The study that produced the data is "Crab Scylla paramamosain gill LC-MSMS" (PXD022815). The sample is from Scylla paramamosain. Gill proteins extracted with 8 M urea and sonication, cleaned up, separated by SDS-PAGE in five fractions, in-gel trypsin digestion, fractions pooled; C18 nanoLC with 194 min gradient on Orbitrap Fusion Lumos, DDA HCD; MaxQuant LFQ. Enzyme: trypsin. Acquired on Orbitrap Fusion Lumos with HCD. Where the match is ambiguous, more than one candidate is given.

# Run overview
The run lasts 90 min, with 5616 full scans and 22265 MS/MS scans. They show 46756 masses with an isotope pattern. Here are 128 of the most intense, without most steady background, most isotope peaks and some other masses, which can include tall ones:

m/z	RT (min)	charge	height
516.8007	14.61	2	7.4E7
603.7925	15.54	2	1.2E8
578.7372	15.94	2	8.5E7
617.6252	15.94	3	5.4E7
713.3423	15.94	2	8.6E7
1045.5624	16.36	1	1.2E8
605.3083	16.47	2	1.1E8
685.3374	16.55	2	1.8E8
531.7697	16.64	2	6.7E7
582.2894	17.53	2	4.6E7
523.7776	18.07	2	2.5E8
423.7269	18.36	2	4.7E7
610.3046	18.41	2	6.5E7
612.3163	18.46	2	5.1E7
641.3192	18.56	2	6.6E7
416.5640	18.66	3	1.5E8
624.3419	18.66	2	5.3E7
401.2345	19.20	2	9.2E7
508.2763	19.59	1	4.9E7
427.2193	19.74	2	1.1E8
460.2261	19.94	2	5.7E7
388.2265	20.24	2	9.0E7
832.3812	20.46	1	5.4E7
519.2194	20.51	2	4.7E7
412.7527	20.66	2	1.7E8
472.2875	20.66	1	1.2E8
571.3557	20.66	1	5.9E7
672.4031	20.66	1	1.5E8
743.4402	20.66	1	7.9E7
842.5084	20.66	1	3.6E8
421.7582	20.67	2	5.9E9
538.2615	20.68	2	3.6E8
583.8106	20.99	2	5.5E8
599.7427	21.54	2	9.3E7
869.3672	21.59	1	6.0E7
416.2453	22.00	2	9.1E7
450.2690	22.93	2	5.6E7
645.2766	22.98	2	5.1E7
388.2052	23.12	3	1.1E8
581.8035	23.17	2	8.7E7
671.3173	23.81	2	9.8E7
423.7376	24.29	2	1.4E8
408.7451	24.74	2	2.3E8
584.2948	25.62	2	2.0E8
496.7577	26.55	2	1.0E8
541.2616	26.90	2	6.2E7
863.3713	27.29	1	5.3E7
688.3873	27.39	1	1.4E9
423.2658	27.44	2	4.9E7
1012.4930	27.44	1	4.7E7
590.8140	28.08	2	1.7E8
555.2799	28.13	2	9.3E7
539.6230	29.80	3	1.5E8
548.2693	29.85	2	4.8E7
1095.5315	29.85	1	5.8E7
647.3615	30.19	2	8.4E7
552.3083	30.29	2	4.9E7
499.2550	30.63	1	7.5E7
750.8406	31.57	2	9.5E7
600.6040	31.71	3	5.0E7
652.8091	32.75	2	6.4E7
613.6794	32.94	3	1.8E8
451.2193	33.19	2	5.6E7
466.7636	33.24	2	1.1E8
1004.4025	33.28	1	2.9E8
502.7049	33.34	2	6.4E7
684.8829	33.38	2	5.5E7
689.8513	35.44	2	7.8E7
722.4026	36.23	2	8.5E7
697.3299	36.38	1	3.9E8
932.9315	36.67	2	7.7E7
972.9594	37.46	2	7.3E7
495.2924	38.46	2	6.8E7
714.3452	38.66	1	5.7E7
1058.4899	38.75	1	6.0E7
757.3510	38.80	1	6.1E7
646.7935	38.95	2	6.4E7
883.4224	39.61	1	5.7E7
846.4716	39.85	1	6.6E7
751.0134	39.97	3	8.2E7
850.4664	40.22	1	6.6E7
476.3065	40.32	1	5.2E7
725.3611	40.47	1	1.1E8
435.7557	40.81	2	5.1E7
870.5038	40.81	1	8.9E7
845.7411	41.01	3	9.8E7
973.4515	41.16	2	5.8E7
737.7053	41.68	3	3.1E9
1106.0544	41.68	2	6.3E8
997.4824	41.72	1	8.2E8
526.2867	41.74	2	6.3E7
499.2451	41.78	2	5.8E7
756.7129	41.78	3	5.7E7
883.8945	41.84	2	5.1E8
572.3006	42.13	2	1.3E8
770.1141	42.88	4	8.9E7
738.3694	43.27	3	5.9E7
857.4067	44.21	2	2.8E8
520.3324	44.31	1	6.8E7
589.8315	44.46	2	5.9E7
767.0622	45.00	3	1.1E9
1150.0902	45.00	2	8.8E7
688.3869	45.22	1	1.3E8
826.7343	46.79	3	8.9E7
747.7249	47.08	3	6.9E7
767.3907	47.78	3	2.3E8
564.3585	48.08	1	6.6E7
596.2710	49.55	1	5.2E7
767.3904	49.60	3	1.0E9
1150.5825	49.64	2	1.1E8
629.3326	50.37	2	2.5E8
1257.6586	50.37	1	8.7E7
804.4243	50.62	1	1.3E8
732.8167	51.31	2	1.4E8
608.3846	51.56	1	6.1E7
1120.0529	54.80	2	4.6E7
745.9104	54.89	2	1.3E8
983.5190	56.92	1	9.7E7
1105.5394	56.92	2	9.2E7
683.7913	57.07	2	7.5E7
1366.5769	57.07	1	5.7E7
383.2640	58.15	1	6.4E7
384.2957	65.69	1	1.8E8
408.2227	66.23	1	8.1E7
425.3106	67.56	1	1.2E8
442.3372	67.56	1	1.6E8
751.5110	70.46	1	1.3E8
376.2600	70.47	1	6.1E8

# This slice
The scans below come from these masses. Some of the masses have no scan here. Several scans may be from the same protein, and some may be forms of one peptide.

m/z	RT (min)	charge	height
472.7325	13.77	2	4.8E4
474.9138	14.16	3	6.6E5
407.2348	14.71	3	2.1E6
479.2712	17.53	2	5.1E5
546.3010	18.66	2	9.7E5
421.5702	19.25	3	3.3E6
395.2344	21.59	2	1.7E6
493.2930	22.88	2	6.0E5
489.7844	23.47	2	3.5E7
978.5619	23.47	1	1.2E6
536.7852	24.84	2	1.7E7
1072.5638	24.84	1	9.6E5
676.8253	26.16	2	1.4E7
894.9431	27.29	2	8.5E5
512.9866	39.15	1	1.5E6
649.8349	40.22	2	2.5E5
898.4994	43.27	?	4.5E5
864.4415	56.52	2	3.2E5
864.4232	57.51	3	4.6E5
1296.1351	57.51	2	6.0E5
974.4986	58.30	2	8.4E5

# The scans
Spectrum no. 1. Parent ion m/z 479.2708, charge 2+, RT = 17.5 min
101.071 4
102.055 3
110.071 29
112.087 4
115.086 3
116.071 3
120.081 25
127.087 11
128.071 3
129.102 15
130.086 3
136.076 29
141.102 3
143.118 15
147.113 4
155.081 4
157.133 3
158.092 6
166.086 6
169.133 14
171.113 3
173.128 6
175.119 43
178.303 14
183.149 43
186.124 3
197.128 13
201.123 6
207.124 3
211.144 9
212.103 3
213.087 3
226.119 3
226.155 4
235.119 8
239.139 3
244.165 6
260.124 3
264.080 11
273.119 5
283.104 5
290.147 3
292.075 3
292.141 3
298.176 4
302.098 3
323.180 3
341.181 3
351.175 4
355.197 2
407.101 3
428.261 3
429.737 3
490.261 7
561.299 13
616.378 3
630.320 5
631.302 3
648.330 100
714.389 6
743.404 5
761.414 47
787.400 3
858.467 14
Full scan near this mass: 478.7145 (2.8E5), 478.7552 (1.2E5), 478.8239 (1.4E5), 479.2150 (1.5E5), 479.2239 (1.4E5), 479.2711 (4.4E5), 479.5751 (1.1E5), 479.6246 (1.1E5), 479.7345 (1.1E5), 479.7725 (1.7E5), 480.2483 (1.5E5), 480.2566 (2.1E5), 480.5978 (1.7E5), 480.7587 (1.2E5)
Peptide: VPISATVDR, 0.99
Fragment assignments:
m/z 112.087: R-NH3 immonium
m/z 158.092: y1-NH3
m/z 169.133: a2
m/z 173.128: int. IS-CO
m/z 175.119: y1
m/z 183.149: int. PI-CO
m/z 197.128: b2
m/z 201.123: int. IS
m/z 211.144: int. PI
m/z 260.124: int. SAT
m/z 273.119: y2-NH3
m/z 290.147: y2
m/z 298.176: int. PIS
m/z 429.737: y8++
m/z 490.261: y4
m/z 561.299: y5
m/z 630.320: y6-H2O
m/z 631.302: y6-NH3
m/z 648.330: y6
m/z 743.404: y7-H2O
m/z 761.414: y7
m/z 858.467: y8

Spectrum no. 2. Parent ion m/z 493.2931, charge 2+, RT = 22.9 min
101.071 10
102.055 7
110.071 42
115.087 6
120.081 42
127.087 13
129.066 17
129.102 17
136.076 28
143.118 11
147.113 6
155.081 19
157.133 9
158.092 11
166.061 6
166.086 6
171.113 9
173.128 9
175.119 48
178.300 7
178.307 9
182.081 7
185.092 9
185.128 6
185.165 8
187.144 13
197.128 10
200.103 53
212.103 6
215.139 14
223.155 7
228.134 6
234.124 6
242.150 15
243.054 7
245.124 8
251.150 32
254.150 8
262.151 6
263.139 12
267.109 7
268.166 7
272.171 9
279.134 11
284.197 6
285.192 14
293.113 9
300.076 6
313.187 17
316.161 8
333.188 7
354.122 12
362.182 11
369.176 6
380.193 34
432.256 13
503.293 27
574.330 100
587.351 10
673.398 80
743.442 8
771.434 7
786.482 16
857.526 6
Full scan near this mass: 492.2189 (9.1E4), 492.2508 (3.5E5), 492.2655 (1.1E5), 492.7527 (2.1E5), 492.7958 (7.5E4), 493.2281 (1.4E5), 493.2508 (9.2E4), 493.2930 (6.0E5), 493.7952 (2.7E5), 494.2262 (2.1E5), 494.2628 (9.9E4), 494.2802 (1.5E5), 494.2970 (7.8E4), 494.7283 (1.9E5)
Peptide: GAALVAAVASR, 0.99
Fragment assignments:
m/z 101.071: a2
m/z 129.066: b2
m/z 143.118: int. VA-CO
m/z 157.133: int. AL-CO
m/z 158.092: y1-NH3
m/z 171.113: int. VA
m/z 175.119: y1
m/z 185.128: int. AL
m/z 200.103: b3
m/z 242.150: int. VAA
m/z 245.124: y2-NH3
m/z 262.151: y2
m/z 284.197: int. ALV
m/z 285.192: a4
m/z 313.187: b4
m/z 316.161: y3-NH3
m/z 333.188: y3
m/z 432.256: y4
m/z 503.293: y5
m/z 574.330: y6
m/z 673.398: y7
m/z 786.482: y8
m/z 857.526: y9

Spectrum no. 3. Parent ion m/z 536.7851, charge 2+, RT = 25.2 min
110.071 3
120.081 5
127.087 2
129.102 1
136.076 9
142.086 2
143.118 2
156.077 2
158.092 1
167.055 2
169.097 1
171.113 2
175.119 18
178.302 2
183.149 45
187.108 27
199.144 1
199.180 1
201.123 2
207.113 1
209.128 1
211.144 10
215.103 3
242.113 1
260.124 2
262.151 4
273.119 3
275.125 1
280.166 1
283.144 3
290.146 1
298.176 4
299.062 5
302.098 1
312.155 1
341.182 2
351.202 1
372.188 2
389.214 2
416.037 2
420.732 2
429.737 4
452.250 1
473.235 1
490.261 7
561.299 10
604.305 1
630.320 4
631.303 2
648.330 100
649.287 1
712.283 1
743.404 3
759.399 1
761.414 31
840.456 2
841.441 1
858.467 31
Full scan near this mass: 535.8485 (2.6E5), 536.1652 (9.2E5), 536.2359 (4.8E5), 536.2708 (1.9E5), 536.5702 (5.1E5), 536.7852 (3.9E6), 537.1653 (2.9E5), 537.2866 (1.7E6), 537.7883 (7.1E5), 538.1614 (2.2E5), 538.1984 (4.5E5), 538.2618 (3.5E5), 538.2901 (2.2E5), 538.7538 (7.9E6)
Compared with scan 1, the neutral mass is about 115.03 Da heavier. Shared peaks include scan 1's y1, y2, y4, y5, y6, y7, y8 and y8++. Moved by the same mass: scan 1's b2 to 312.155 (b3 here).
Peptide: DVPISATVDR, 0.99
Fragment assignments:
m/z 158.092: y1-NH3
m/z 175.119: y1
m/z 183.149: int. PI-CO
m/z 187.108: a2
m/z 201.123: int. IS
m/z 211.144: int. PI
m/z 215.103: b2
m/z 242.113: int. SAT-H2O
m/z 260.124: int. SAT
m/z 273.119: y2-NH3
m/z 280.166: int. PIS-H2O
m/z 290.146: y2
m/z 298.176: int. PIS
m/z 312.155: b3
m/z 372.188: y3-NH3
m/z 389.214: y3
m/z 420.732: y8-H2O++
m/z 429.737: y8++
m/z 473.235: y4-NH3
m/z 490.261: y4
m/z 561.299: y5
m/z 630.320: y6-H2O
m/z 631.303: y6-NH3
m/z 648.330: y6
m/z 743.404: y7-H2O
m/z 761.414: y7
m/z 840.456: y8-H2O
m/z 841.441: y8-NH3
m/z 858.467: y8

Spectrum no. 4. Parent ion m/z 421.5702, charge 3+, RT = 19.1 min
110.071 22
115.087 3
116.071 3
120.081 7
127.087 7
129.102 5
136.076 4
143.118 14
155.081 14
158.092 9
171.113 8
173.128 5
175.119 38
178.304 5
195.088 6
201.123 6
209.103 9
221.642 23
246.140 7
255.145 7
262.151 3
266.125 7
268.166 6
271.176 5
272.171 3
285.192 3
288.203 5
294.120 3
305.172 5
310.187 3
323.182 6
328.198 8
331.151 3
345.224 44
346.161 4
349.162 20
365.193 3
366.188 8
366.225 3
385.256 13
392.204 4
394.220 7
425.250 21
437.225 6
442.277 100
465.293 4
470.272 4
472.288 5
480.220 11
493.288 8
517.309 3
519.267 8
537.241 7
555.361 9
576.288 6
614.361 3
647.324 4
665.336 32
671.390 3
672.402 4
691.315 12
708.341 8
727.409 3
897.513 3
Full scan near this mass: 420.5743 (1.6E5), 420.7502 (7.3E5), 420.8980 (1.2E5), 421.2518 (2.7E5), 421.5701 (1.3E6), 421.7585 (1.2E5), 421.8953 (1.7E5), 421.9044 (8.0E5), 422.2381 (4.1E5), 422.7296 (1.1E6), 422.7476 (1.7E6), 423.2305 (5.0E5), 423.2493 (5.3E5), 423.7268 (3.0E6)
Peptide: (carb)-KGHAVGDIPGIR, 0.80; K(carb)GHAVGDIPGIR, 0.10
Fragment assignments, taking the likeliest candidate:
m/z 110.071: H immonium
m/z 127.087: int. PG-CO
m/z 143.118: int. AV-CO
m/z 155.081: int. PG
m/z 158.092: y1-NH3
m/z 171.113: int. AV
m/z 175.119: y1
m/z 195.088: int. GH
m/z 209.103: int. HA
m/z 221.642: y4++
m/z 266.125: int. GHA
m/z 268.166: int. IPG
m/z 271.176: y2-NH3
m/z 288.203: y2
m/z 328.198: y3-NH3
m/z 345.224: y3
m/z 346.161: b7-NH3++
m/z 349.162: b3-NH3
m/z 365.193: int. GHAV
m/z 366.188: b3
m/z 425.250: y4-NH3
m/z 437.225: b4
m/z 442.277: y4
m/z 519.267: b5-NH3
m/z 555.361: y5
m/z 576.288: b6-NH3
m/z 691.315: b7-NH3
m/z 708.341: b7
m/z 727.409: y7
m/z 897.513: y9

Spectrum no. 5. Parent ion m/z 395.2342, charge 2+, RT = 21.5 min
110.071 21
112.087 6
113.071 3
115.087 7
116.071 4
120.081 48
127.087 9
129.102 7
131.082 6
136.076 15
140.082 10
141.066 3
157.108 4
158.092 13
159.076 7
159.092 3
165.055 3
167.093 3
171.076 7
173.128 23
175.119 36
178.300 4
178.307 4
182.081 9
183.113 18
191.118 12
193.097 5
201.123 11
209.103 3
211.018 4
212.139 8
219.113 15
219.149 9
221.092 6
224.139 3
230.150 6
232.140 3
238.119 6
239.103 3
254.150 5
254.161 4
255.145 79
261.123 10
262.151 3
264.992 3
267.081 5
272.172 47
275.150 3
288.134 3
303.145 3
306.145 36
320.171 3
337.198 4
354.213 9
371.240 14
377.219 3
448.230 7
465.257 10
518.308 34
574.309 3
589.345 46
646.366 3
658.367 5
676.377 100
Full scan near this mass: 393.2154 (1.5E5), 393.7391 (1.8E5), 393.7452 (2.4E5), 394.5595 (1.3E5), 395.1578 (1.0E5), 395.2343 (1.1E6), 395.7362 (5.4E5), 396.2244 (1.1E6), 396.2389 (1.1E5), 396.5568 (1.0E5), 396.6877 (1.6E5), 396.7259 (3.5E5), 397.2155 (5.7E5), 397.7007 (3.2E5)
Peptide: ISAFVPR, 0.99
Fragment assignments:
m/z 112.087: R-NH3 immonium
m/z 120.081: F immonium
m/z 131.082: int. SA-CO
m/z 141.066: int. SA-H2O
m/z 157.108: y1-H2O
m/z 158.092: y1-NH3
m/z 159.076: int. SA
m/z 173.128: a2
m/z 175.119: y1
m/z 183.113: b2-H2O
m/z 191.118: int. AF-CO
m/z 201.123: b2
m/z 219.113: int. AF
m/z 254.150: b3-H2O
m/z 254.161: y2-H2O
m/z 255.145: y2-NH3
m/z 272.172: y2
m/z 288.134: int. SAF-H2O
m/z 306.145: int. SAF
m/z 354.213: y3-NH3
m/z 371.240: y3
m/z 518.308: y4
m/z 589.345: y5
m/z 658.367: y6-H2O
m/z 676.377: y6

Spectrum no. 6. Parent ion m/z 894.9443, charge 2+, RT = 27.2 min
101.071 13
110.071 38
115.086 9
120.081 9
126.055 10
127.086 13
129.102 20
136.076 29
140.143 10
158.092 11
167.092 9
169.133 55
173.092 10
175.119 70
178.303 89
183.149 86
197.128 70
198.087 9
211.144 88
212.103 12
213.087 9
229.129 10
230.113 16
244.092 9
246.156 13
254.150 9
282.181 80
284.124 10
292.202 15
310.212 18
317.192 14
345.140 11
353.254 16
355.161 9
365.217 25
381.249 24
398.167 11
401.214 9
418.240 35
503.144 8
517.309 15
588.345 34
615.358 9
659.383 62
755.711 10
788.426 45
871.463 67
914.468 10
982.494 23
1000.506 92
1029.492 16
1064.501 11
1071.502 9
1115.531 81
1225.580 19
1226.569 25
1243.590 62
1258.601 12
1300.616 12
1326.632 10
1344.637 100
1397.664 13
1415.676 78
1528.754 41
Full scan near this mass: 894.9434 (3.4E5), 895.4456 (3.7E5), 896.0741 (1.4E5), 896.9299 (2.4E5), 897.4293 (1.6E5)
Peptide: VPLATQDEM(ox)EAAVTAAR, 0.99
Fragment assignments:
m/z 101.071: Q immonium
m/z 158.092: y1-NH3
m/z 169.133: a2
m/z 175.119: y1
m/z 197.128: b2
m/z 229.129: y2-NH3
m/z 246.156: y2
m/z 282.181: int. PLA
m/z 292.202: b3-H2O
m/z 310.212: b3
m/z 317.192: y3
m/z 345.140: int. TQD
m/z 353.254: a4
m/z 381.249: b4
m/z 401.214: y4-NH3
m/z 418.240: y4
m/z 517.309: y5
m/z 588.345: y6
m/z 659.383: y7
m/z 788.426: y8
m/z 871.463: y9-CH4SO
m/z 1000.506: y10-CH4SO
m/z 1064.501: y10
m/z 1115.531: y11-CH4SO
m/z 1243.590: y12-CH4SO
m/z 1344.637: y13-CH4SO
m/z 1415.676: y14-CH4SO
m/z 1528.754: y15-CH4SO

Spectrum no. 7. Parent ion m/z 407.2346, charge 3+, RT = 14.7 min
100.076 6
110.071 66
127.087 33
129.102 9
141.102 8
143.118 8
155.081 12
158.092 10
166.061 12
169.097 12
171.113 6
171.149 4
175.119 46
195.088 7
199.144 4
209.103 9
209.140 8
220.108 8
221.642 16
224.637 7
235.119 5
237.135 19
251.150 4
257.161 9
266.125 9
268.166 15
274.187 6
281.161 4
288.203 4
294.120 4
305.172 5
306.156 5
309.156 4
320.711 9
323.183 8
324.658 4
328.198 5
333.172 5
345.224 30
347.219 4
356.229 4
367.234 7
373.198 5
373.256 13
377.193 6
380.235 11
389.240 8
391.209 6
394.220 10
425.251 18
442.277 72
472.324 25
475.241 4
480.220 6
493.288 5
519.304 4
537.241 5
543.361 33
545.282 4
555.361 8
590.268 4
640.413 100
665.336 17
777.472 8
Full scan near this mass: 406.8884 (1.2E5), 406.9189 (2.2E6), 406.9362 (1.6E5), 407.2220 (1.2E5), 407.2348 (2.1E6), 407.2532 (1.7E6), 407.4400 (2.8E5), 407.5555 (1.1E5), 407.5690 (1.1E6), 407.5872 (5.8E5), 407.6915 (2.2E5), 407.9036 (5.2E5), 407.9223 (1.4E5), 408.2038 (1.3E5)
Peptide: KGHAVGDIPGIR, 0.99
Fragment assignments:
m/z 110.071: H immonium
m/z 127.087: int. PG-CO
m/z 143.118: int. AV-CO
m/z 155.081: int. PG
m/z 158.092: y1-NH3
m/z 169.097: b2-NH3
m/z 171.113: int. AV
m/z 175.119: y1
m/z 195.088: int. GH
m/z 209.103: int. HA
m/z 221.642: y4++
m/z 266.125: int. GHA
m/z 268.166: int. IPG
m/z 288.203: y2
m/z 305.172: b3-H2O
m/z 306.156: b3-NH3
m/z 323.183: b3
m/z 324.658: b7-NH3++
m/z 328.198: y3-NH3
m/z 333.172: b7++
m/z 345.224: y3
m/z 377.193: b4-NH3
m/z 394.220: b4
m/z 425.251: y4-NH3
m/z 442.277: y4
m/z 493.288: b5
m/z 555.361: y5
m/z 665.336: b7

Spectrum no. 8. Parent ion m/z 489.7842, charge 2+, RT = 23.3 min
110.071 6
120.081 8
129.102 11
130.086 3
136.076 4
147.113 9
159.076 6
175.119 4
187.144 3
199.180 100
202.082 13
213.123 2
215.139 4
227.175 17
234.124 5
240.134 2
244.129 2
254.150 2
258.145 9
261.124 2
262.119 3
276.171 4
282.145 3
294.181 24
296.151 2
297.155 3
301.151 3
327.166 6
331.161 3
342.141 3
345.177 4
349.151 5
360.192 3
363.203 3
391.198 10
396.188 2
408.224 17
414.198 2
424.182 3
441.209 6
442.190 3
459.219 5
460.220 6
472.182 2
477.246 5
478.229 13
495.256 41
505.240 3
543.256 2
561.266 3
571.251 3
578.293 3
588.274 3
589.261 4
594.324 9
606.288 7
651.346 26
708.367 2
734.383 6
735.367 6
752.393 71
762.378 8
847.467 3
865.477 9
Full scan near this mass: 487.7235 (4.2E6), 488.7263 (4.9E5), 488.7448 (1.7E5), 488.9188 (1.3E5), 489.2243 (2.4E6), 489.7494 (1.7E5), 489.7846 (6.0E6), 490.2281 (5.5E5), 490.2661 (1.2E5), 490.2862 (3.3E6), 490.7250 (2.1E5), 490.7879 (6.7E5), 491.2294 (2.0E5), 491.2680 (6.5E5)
Peptide: IITGVSNFK, 0.99
Fragment assignments:
m/z 120.081: F immonium
m/z 129.102: y1-H2O
m/z 130.086: y1-NH3
m/z 147.113: y1
m/z 159.076: int. TG
m/z 187.144: int. IT-CO
m/z 199.180: a2
m/z 202.082: int. SN
m/z 215.139: int. IT
m/z 227.175: b2
m/z 234.124: int. NF-CO
m/z 240.134: int. TGV-H2O
m/z 244.129: int. GVS
m/z 258.145: int. TGV
m/z 262.119: int. NF
m/z 276.171: y2-H2O
m/z 294.181: y2
m/z 301.151: int. VSN
m/z 345.177: int. TGVS
m/z 349.151: int. SNF
m/z 391.198: y3-NH3
m/z 408.224: y3
m/z 477.246: y4-H2O
m/z 478.229: y4-NH3
m/z 495.256: y4
m/z 594.324: y5
m/z 651.346: y6
m/z 734.383: y7-H2O
m/z 735.367: y7-NH3
m/z 752.393: y7
m/z 847.467: y8-H2O
m/z 865.477: y8

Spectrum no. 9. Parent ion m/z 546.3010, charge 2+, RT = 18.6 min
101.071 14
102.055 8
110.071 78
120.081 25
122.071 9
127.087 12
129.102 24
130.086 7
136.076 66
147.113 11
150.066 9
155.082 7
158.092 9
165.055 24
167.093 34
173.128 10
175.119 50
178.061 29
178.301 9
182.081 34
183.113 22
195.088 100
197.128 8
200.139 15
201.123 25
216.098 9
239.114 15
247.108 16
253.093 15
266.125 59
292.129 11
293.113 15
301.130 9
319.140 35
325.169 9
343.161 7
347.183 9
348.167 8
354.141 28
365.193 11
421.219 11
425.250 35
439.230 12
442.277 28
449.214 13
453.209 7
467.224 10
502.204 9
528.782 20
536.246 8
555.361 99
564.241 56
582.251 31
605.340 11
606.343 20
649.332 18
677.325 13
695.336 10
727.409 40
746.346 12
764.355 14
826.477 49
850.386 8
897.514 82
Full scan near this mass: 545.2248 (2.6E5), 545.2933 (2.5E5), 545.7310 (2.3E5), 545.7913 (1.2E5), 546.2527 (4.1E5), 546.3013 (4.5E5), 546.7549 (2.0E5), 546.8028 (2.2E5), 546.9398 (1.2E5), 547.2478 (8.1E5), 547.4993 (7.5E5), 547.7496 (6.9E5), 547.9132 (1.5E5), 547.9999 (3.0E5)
Relative to scan 7, this peptide measures about 128.09 Da lighter. Recurring here: that scan's y1, y4 and y5. Shifted by that mass: that scan's b3 to 195.088 (b2 here), b4 to 266.125 (b3 here), b5 to 365.193 (b4 here).
Peptide: GHAVGDIPGIR, 0.99
Fragment assignments:
m/z 110.071: H immonium
m/z 127.087: int. PG-CO
m/z 155.082: int. PG
m/z 158.092: y1-NH3
m/z 167.093: a2
m/z 175.119: y1
m/z 195.088: b2
m/z 266.125: b3
m/z 343.161: int. AVGD
m/z 347.183: b4-H2O
m/z 365.193: b4
m/z 425.250: y4-NH3
m/z 442.277: y4
m/z 555.361: y5
m/z 727.409: y7
m/z 826.477: y8
m/z 897.514: y9

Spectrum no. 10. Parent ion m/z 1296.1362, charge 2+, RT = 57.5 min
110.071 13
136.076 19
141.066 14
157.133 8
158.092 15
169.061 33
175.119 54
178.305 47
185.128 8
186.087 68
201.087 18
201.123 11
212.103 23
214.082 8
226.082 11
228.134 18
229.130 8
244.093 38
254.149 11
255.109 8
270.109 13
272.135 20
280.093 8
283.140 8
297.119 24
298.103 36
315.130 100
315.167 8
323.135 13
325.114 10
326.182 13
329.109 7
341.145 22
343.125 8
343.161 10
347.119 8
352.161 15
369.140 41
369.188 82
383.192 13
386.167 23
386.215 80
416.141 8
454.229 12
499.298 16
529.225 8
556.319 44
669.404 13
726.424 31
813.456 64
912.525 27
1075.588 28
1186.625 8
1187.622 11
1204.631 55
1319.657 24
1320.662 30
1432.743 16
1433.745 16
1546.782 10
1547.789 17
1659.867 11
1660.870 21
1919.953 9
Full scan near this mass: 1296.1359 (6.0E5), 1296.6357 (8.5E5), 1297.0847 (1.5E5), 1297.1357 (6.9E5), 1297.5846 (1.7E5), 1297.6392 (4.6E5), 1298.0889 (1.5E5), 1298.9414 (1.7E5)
Peptide: ANEALSSGSDLNLDEYVSGLGLPNR, 0.99
Fragment assignments:
m/z 136.076: Y immonium
m/z 157.133: int. AL-CO
m/z 158.092: a2
m/z 169.061: b2-NH3
m/z 175.119: y1
m/z 185.128: int. AL
m/z 186.087: b2
m/z 201.087: int. EA
m/z 201.123: int. LS
m/z 212.103: int. PN
m/z 226.082: int. NE-H2O
m/z 228.134: int. LN
m/z 244.093: int. NE
m/z 272.135: y2-NH3
m/z 297.119: b3-H2O
m/z 298.103: b3-NH3
m/z 315.130: b3
m/z 315.167: int. SGLG
m/z 343.161: int. DLN
m/z 347.119: int. SGSD
m/z 369.140: b4-NH3
m/z 369.188: y3-NH3
m/z 386.167: b4
m/z 386.215: y3
m/z 499.298: y4
m/z 556.319: y5
m/z 669.404: y6
m/z 726.424: y7
m/z 813.456: y8
m/z 912.525: y9
m/z 1075.588: y10
m/z 1186.625: y11-H2O
m/z 1187.622: y11-H2O M+1
m/z 1204.631: y11
m/z 1319.657: y12
m/z 1320.662: y12 M+1
m/z 1432.743: y13
m/z 1433.745: y13 M+1
m/z 1546.782: y14
m/z 1547.789: y14 M+1
m/z 1659.867: y15
m/z 1660.870: y15 M+1

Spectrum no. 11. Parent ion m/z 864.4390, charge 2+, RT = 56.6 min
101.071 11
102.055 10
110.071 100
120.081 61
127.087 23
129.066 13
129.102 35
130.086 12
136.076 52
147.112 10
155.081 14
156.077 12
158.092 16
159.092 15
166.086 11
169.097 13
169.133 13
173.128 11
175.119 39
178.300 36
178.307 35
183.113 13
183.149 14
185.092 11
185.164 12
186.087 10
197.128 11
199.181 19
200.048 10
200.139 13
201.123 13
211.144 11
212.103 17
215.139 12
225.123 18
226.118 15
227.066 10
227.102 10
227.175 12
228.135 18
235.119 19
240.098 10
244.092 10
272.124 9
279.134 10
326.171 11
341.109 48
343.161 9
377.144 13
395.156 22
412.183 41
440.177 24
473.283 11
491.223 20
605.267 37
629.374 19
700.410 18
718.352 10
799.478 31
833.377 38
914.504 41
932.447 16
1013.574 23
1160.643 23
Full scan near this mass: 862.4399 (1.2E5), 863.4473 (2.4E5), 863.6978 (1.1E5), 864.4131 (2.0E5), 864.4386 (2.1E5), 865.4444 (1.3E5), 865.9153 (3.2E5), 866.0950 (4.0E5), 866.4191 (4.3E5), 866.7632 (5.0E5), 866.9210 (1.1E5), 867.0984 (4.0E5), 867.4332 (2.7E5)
Peptide: (pyro)-QDNVQFVDVAGVAQVR, 0.99
Fragment assignments:
m/z 101.071: Q immonium
m/z 120.081: F immonium
m/z 158.092: y1-NH3
m/z 175.119: y1
m/z 227.066: b2
m/z 228.135: int. VAG
m/z 341.109: b3
m/z 343.161: int. DVAG
m/z 412.183: a4
m/z 440.177: b4
m/z 473.283: y4
m/z 629.374: y6
m/z 700.410: y7
m/z 799.478: y8
m/z 914.504: y9
m/z 1013.574: y10
m/z 1160.643: y11

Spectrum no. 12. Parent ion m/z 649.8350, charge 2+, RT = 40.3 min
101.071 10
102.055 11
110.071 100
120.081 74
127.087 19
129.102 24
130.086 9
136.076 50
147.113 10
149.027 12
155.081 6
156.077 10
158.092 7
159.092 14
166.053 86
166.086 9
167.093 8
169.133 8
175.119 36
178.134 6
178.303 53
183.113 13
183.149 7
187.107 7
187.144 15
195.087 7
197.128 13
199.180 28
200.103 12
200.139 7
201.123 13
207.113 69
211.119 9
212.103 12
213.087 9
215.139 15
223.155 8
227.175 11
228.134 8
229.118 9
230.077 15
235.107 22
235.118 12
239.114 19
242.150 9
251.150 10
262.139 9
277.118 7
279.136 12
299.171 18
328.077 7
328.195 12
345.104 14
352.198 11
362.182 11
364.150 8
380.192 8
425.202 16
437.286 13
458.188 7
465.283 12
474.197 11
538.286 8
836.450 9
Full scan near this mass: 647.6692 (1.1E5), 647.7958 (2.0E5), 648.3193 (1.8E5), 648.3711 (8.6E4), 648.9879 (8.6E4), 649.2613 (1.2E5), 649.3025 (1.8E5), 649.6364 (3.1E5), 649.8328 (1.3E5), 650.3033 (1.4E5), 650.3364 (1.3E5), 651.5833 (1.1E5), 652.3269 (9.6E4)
Peptide: SFEVAQVIYDK, 0.90
Fragment assignments:
m/z 101.071: Q immonium
m/z 102.055: E immonium
m/z 120.081: F immonium
m/z 129.102: y1-H2O
m/z 130.086: y1-NH3
m/z 136.076: Y immonium
m/z 147.113: y1
m/z 207.113: a2
m/z 235.107: b2
m/z 262.139: y2
m/z 299.171: int. VAQ
m/z 364.150: b3
m/z 425.202: y3
m/z 538.286: y4
m/z 836.450: y7

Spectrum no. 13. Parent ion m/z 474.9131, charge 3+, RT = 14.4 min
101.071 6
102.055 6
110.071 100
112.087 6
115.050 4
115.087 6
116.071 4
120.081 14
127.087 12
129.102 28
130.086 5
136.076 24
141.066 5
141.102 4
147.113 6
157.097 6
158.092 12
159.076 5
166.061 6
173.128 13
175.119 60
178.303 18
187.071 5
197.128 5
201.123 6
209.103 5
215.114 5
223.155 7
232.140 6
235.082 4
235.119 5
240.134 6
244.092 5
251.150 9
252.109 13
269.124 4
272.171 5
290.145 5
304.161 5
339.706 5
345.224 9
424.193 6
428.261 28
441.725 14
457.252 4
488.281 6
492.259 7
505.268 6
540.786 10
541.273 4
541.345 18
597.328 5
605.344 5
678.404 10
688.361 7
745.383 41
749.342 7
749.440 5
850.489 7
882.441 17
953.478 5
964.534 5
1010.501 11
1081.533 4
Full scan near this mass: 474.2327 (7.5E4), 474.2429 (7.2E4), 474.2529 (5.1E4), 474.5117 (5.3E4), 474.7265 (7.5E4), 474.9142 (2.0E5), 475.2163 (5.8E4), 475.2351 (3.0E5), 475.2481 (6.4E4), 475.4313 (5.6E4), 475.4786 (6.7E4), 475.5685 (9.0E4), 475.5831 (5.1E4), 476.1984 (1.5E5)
Peptide: GSLHNTAHIM(ox)LGR, 0.75; something unlisted, 0.25
Fragment assignments:
m/z 110.071: H immonium
m/z 112.087: R-NH3 immonium
m/z 158.092: y1-NH3
m/z 175.119: y1
m/z 215.114: y2-NH3
m/z 232.140: y2
m/z 240.134: b3-H2O
m/z 345.224: y3
m/z 424.193: int. HNTA
m/z 428.261: y4-CH4SO
m/z 492.259: y4
m/z 541.345: y5-CH4SO
m/z 605.344: y5
m/z 678.404: y6-CH4SO
m/z 749.440: y7-CH4SO
m/z 850.489: y8-CH4SO
m/z 964.534: y9-CH4SO

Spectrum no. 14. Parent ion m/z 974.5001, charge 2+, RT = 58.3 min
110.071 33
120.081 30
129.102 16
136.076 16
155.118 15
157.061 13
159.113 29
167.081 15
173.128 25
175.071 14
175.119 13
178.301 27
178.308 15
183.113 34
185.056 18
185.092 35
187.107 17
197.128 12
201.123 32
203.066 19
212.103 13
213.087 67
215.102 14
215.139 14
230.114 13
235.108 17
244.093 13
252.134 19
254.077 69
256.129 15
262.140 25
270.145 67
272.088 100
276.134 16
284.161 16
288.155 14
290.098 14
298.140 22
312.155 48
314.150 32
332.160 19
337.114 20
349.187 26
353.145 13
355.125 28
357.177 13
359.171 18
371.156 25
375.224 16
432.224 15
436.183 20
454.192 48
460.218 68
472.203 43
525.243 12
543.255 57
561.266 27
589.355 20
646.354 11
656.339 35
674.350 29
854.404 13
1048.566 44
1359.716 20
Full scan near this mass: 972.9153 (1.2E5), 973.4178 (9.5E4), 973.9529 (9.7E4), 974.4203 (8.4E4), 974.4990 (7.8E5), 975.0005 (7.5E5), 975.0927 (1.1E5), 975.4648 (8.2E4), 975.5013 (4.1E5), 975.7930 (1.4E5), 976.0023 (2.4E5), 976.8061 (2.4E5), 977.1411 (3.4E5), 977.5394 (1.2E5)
Peptide: DSSVTVPDVPSFQTLIDK, 0.90
Fragment assignments:
m/z 120.081: F immonium
m/z 129.102: y1-H2O
m/z 175.071: a2
m/z 185.056: b2-H2O
m/z 203.066: b2
m/z 262.140: y2
m/z 270.145: int. SVT-H2O
m/z 272.088: b3-H2O
m/z 284.161: int. VPS
m/z 288.155: int. SVT
m/z 290.098: b3
m/z 312.155: int. VPD
m/z 314.150: int. PSF-H2O
m/z 332.160: int. PSF
m/z 371.156: b4-H2O
m/z 375.224: y3
m/z 460.218: int. PSFQ
m/z 472.203: b5-H2O
m/z 561.266: int. PSFQT
m/z 589.355: y5
m/z 674.350: int. PSFQTL
m/z 1048.566: y9
m/z 1359.716: y12

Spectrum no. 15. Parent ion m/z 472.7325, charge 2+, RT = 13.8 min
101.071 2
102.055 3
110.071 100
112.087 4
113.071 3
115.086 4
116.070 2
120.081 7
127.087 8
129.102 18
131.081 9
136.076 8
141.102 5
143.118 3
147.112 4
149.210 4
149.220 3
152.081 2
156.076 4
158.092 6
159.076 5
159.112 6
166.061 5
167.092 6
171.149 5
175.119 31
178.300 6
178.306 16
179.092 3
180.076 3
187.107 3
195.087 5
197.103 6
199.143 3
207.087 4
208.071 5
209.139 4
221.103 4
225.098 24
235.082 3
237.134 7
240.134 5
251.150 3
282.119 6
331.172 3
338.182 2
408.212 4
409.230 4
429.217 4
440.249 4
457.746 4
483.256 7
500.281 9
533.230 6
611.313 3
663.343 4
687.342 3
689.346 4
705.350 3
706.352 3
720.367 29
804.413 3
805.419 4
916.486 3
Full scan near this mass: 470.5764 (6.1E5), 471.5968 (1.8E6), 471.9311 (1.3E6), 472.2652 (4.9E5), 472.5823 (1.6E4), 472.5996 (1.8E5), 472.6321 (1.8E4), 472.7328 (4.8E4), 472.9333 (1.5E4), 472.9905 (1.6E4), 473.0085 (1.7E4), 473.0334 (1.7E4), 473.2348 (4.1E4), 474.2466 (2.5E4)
Peptide: SHGYPLDR, 0.99
Fragment assignments:
m/z 110.071: H immonium
m/z 112.087: R-NH3 immonium
m/z 136.076: Y immonium
m/z 158.092: y1-NH3
m/z 167.092: int. HG-CO
m/z 175.119: y1
m/z 195.087: int. HG
m/z 197.103: a2
m/z 207.087: b2-H2O
m/z 225.098: b2
m/z 282.119: b3
m/z 429.217: y7++
m/z 483.256: y4-NH3
m/z 500.281: y4
m/z 663.343: y5
m/z 720.367: y6

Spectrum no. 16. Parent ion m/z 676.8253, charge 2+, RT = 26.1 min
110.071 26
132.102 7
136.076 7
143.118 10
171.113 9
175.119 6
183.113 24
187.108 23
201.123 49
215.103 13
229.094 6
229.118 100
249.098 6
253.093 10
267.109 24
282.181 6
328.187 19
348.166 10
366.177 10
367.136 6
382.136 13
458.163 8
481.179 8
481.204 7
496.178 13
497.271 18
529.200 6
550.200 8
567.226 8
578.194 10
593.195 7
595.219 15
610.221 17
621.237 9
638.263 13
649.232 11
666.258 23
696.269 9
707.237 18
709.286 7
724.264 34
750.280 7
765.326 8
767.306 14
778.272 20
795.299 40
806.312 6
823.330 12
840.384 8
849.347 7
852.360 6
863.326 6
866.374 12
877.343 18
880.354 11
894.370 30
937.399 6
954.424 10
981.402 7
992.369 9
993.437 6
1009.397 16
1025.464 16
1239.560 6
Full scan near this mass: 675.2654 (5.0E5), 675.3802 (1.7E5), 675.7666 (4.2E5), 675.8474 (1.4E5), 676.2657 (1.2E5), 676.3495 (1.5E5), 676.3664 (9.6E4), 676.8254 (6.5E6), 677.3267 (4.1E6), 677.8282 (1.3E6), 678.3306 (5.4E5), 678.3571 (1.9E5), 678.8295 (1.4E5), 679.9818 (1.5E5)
Peptide: IDVANNNDHEVL, 0.99
Fragment assignments:
m/z 110.071: H immonium
m/z 132.102: y1
m/z 201.123: a2
m/z 229.118: b2
m/z 328.187: b3
m/z 348.166: int. HEV-H2O
m/z 366.177: int. HEV
m/z 367.136: int. NDH
m/z 382.136: int. DHE
m/z 458.163: int. NNND
m/z 481.179: int. NNDH
m/z 481.204: int. DHEV
m/z 496.178: int. NDHE
m/z 497.271: y4
m/z 840.384: y7
m/z 937.399: y8-NH3
m/z 954.424: y8
m/z 993.437: b9
m/z 1025.464: y9
m/z 1239.560: y11

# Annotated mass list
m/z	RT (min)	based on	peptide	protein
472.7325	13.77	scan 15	SHGYPLDR	a variant or close relative of Hemocyanin subunit 1 (A0A0U1ZVT9)
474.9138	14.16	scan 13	GSLHNTAHIM(ox)LGR (uncertain)	a variant or close relative of Hemocyanin subunit 1 (A0A0U1ZVT9), if the peptide is right
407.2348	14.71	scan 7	KGHAVGDIPGIR	Small ribosomal subunit protein uS12 (D2DT26)
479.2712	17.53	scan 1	VPISATVDR	a variant or close relative of Hemocyanin subunit 1 (A0A0U1ZVT9)
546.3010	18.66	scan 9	GHAVGDIPGIR	Small ribosomal subunit protein uS12 (D2DT26)
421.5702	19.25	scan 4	(carb)-KGHAVGDIPGIR (site uncertain)	Small ribosomal subunit protein uS12 (D2DT26)
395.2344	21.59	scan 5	ISAFVPR	Small ribosomal subunit protein uS12 (D2DT26)
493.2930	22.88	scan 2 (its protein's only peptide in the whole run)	GAALVAAVASR	Phosphotransferase (A0AAW0USS4) (rests on one peptide)
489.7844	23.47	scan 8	IITGVSNFK	a variant or close relative of Hemocyanin subunit 1 (A0A0U1ZVT9)
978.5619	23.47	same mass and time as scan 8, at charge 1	IITGVSNFK	a variant or close relative of Hemocyanin subunit 1 (A0A0U1ZVT9)
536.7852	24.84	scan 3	DVPISATVDR	a variant or close relative of Hemocyanin subunit 1 (A0A0U1ZVT9)
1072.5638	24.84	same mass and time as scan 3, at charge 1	DVPISATVDR	a variant or close relative of Hemocyanin subunit 1 (A0A0U1ZVT9)
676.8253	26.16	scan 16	IDVANNNDHEVL	a variant or close relative of Hemocyanin subunit 1 (A0A0U1ZVT9)
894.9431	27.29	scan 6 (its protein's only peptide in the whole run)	VPLATQDEM(ox)EAAVTAAR	Probable methylmalonate-semialdehyde/malonate-semialdehyde dehydrogenase [acylating], mitochondrial (A0AAW0T7E9) (rests on one peptide)
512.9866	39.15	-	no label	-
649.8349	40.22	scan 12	SFEVAQVIYDK	Rheb (A0A218N894)
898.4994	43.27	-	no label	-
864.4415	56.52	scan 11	(pyro)-QDNVQFVDVAGVAQVR	a variant or close relative of Hemocyanin subunit 1 (A0A0U1ZVT9)
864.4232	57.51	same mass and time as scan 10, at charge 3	ANEALSSGSDLNLDEYVSGLGLPNR	a variant or close relative of Hemocyanin subunit 1 (A0A0U1ZVT9)
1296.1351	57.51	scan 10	ANEALSSGSDLNLDEYVSGLGLPNR	a variant or close relative of Hemocyanin subunit 1 (A0A0U1ZVT9)
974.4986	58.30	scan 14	DSSVTVPDVPSFQTLIDK	a variant or close relative of Hemocyanin subunit 1 (A0A0U1ZVT9)

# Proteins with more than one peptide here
- Scans 1, 3, 8, 10, 11, 14, 15 and 16: 8 peptides of Hemocyanin subunit 1 (A0A0U1ZVT9) or of its close relatives. Scan 13 may belong here too.
- Scans 4, 5, 7 and 9: 3 peptides of Small ribosomal subunit protein uS12 (O3P69_017525, D2DT26). These scans cover residues 81-87 and 108-119 of its 143 residues.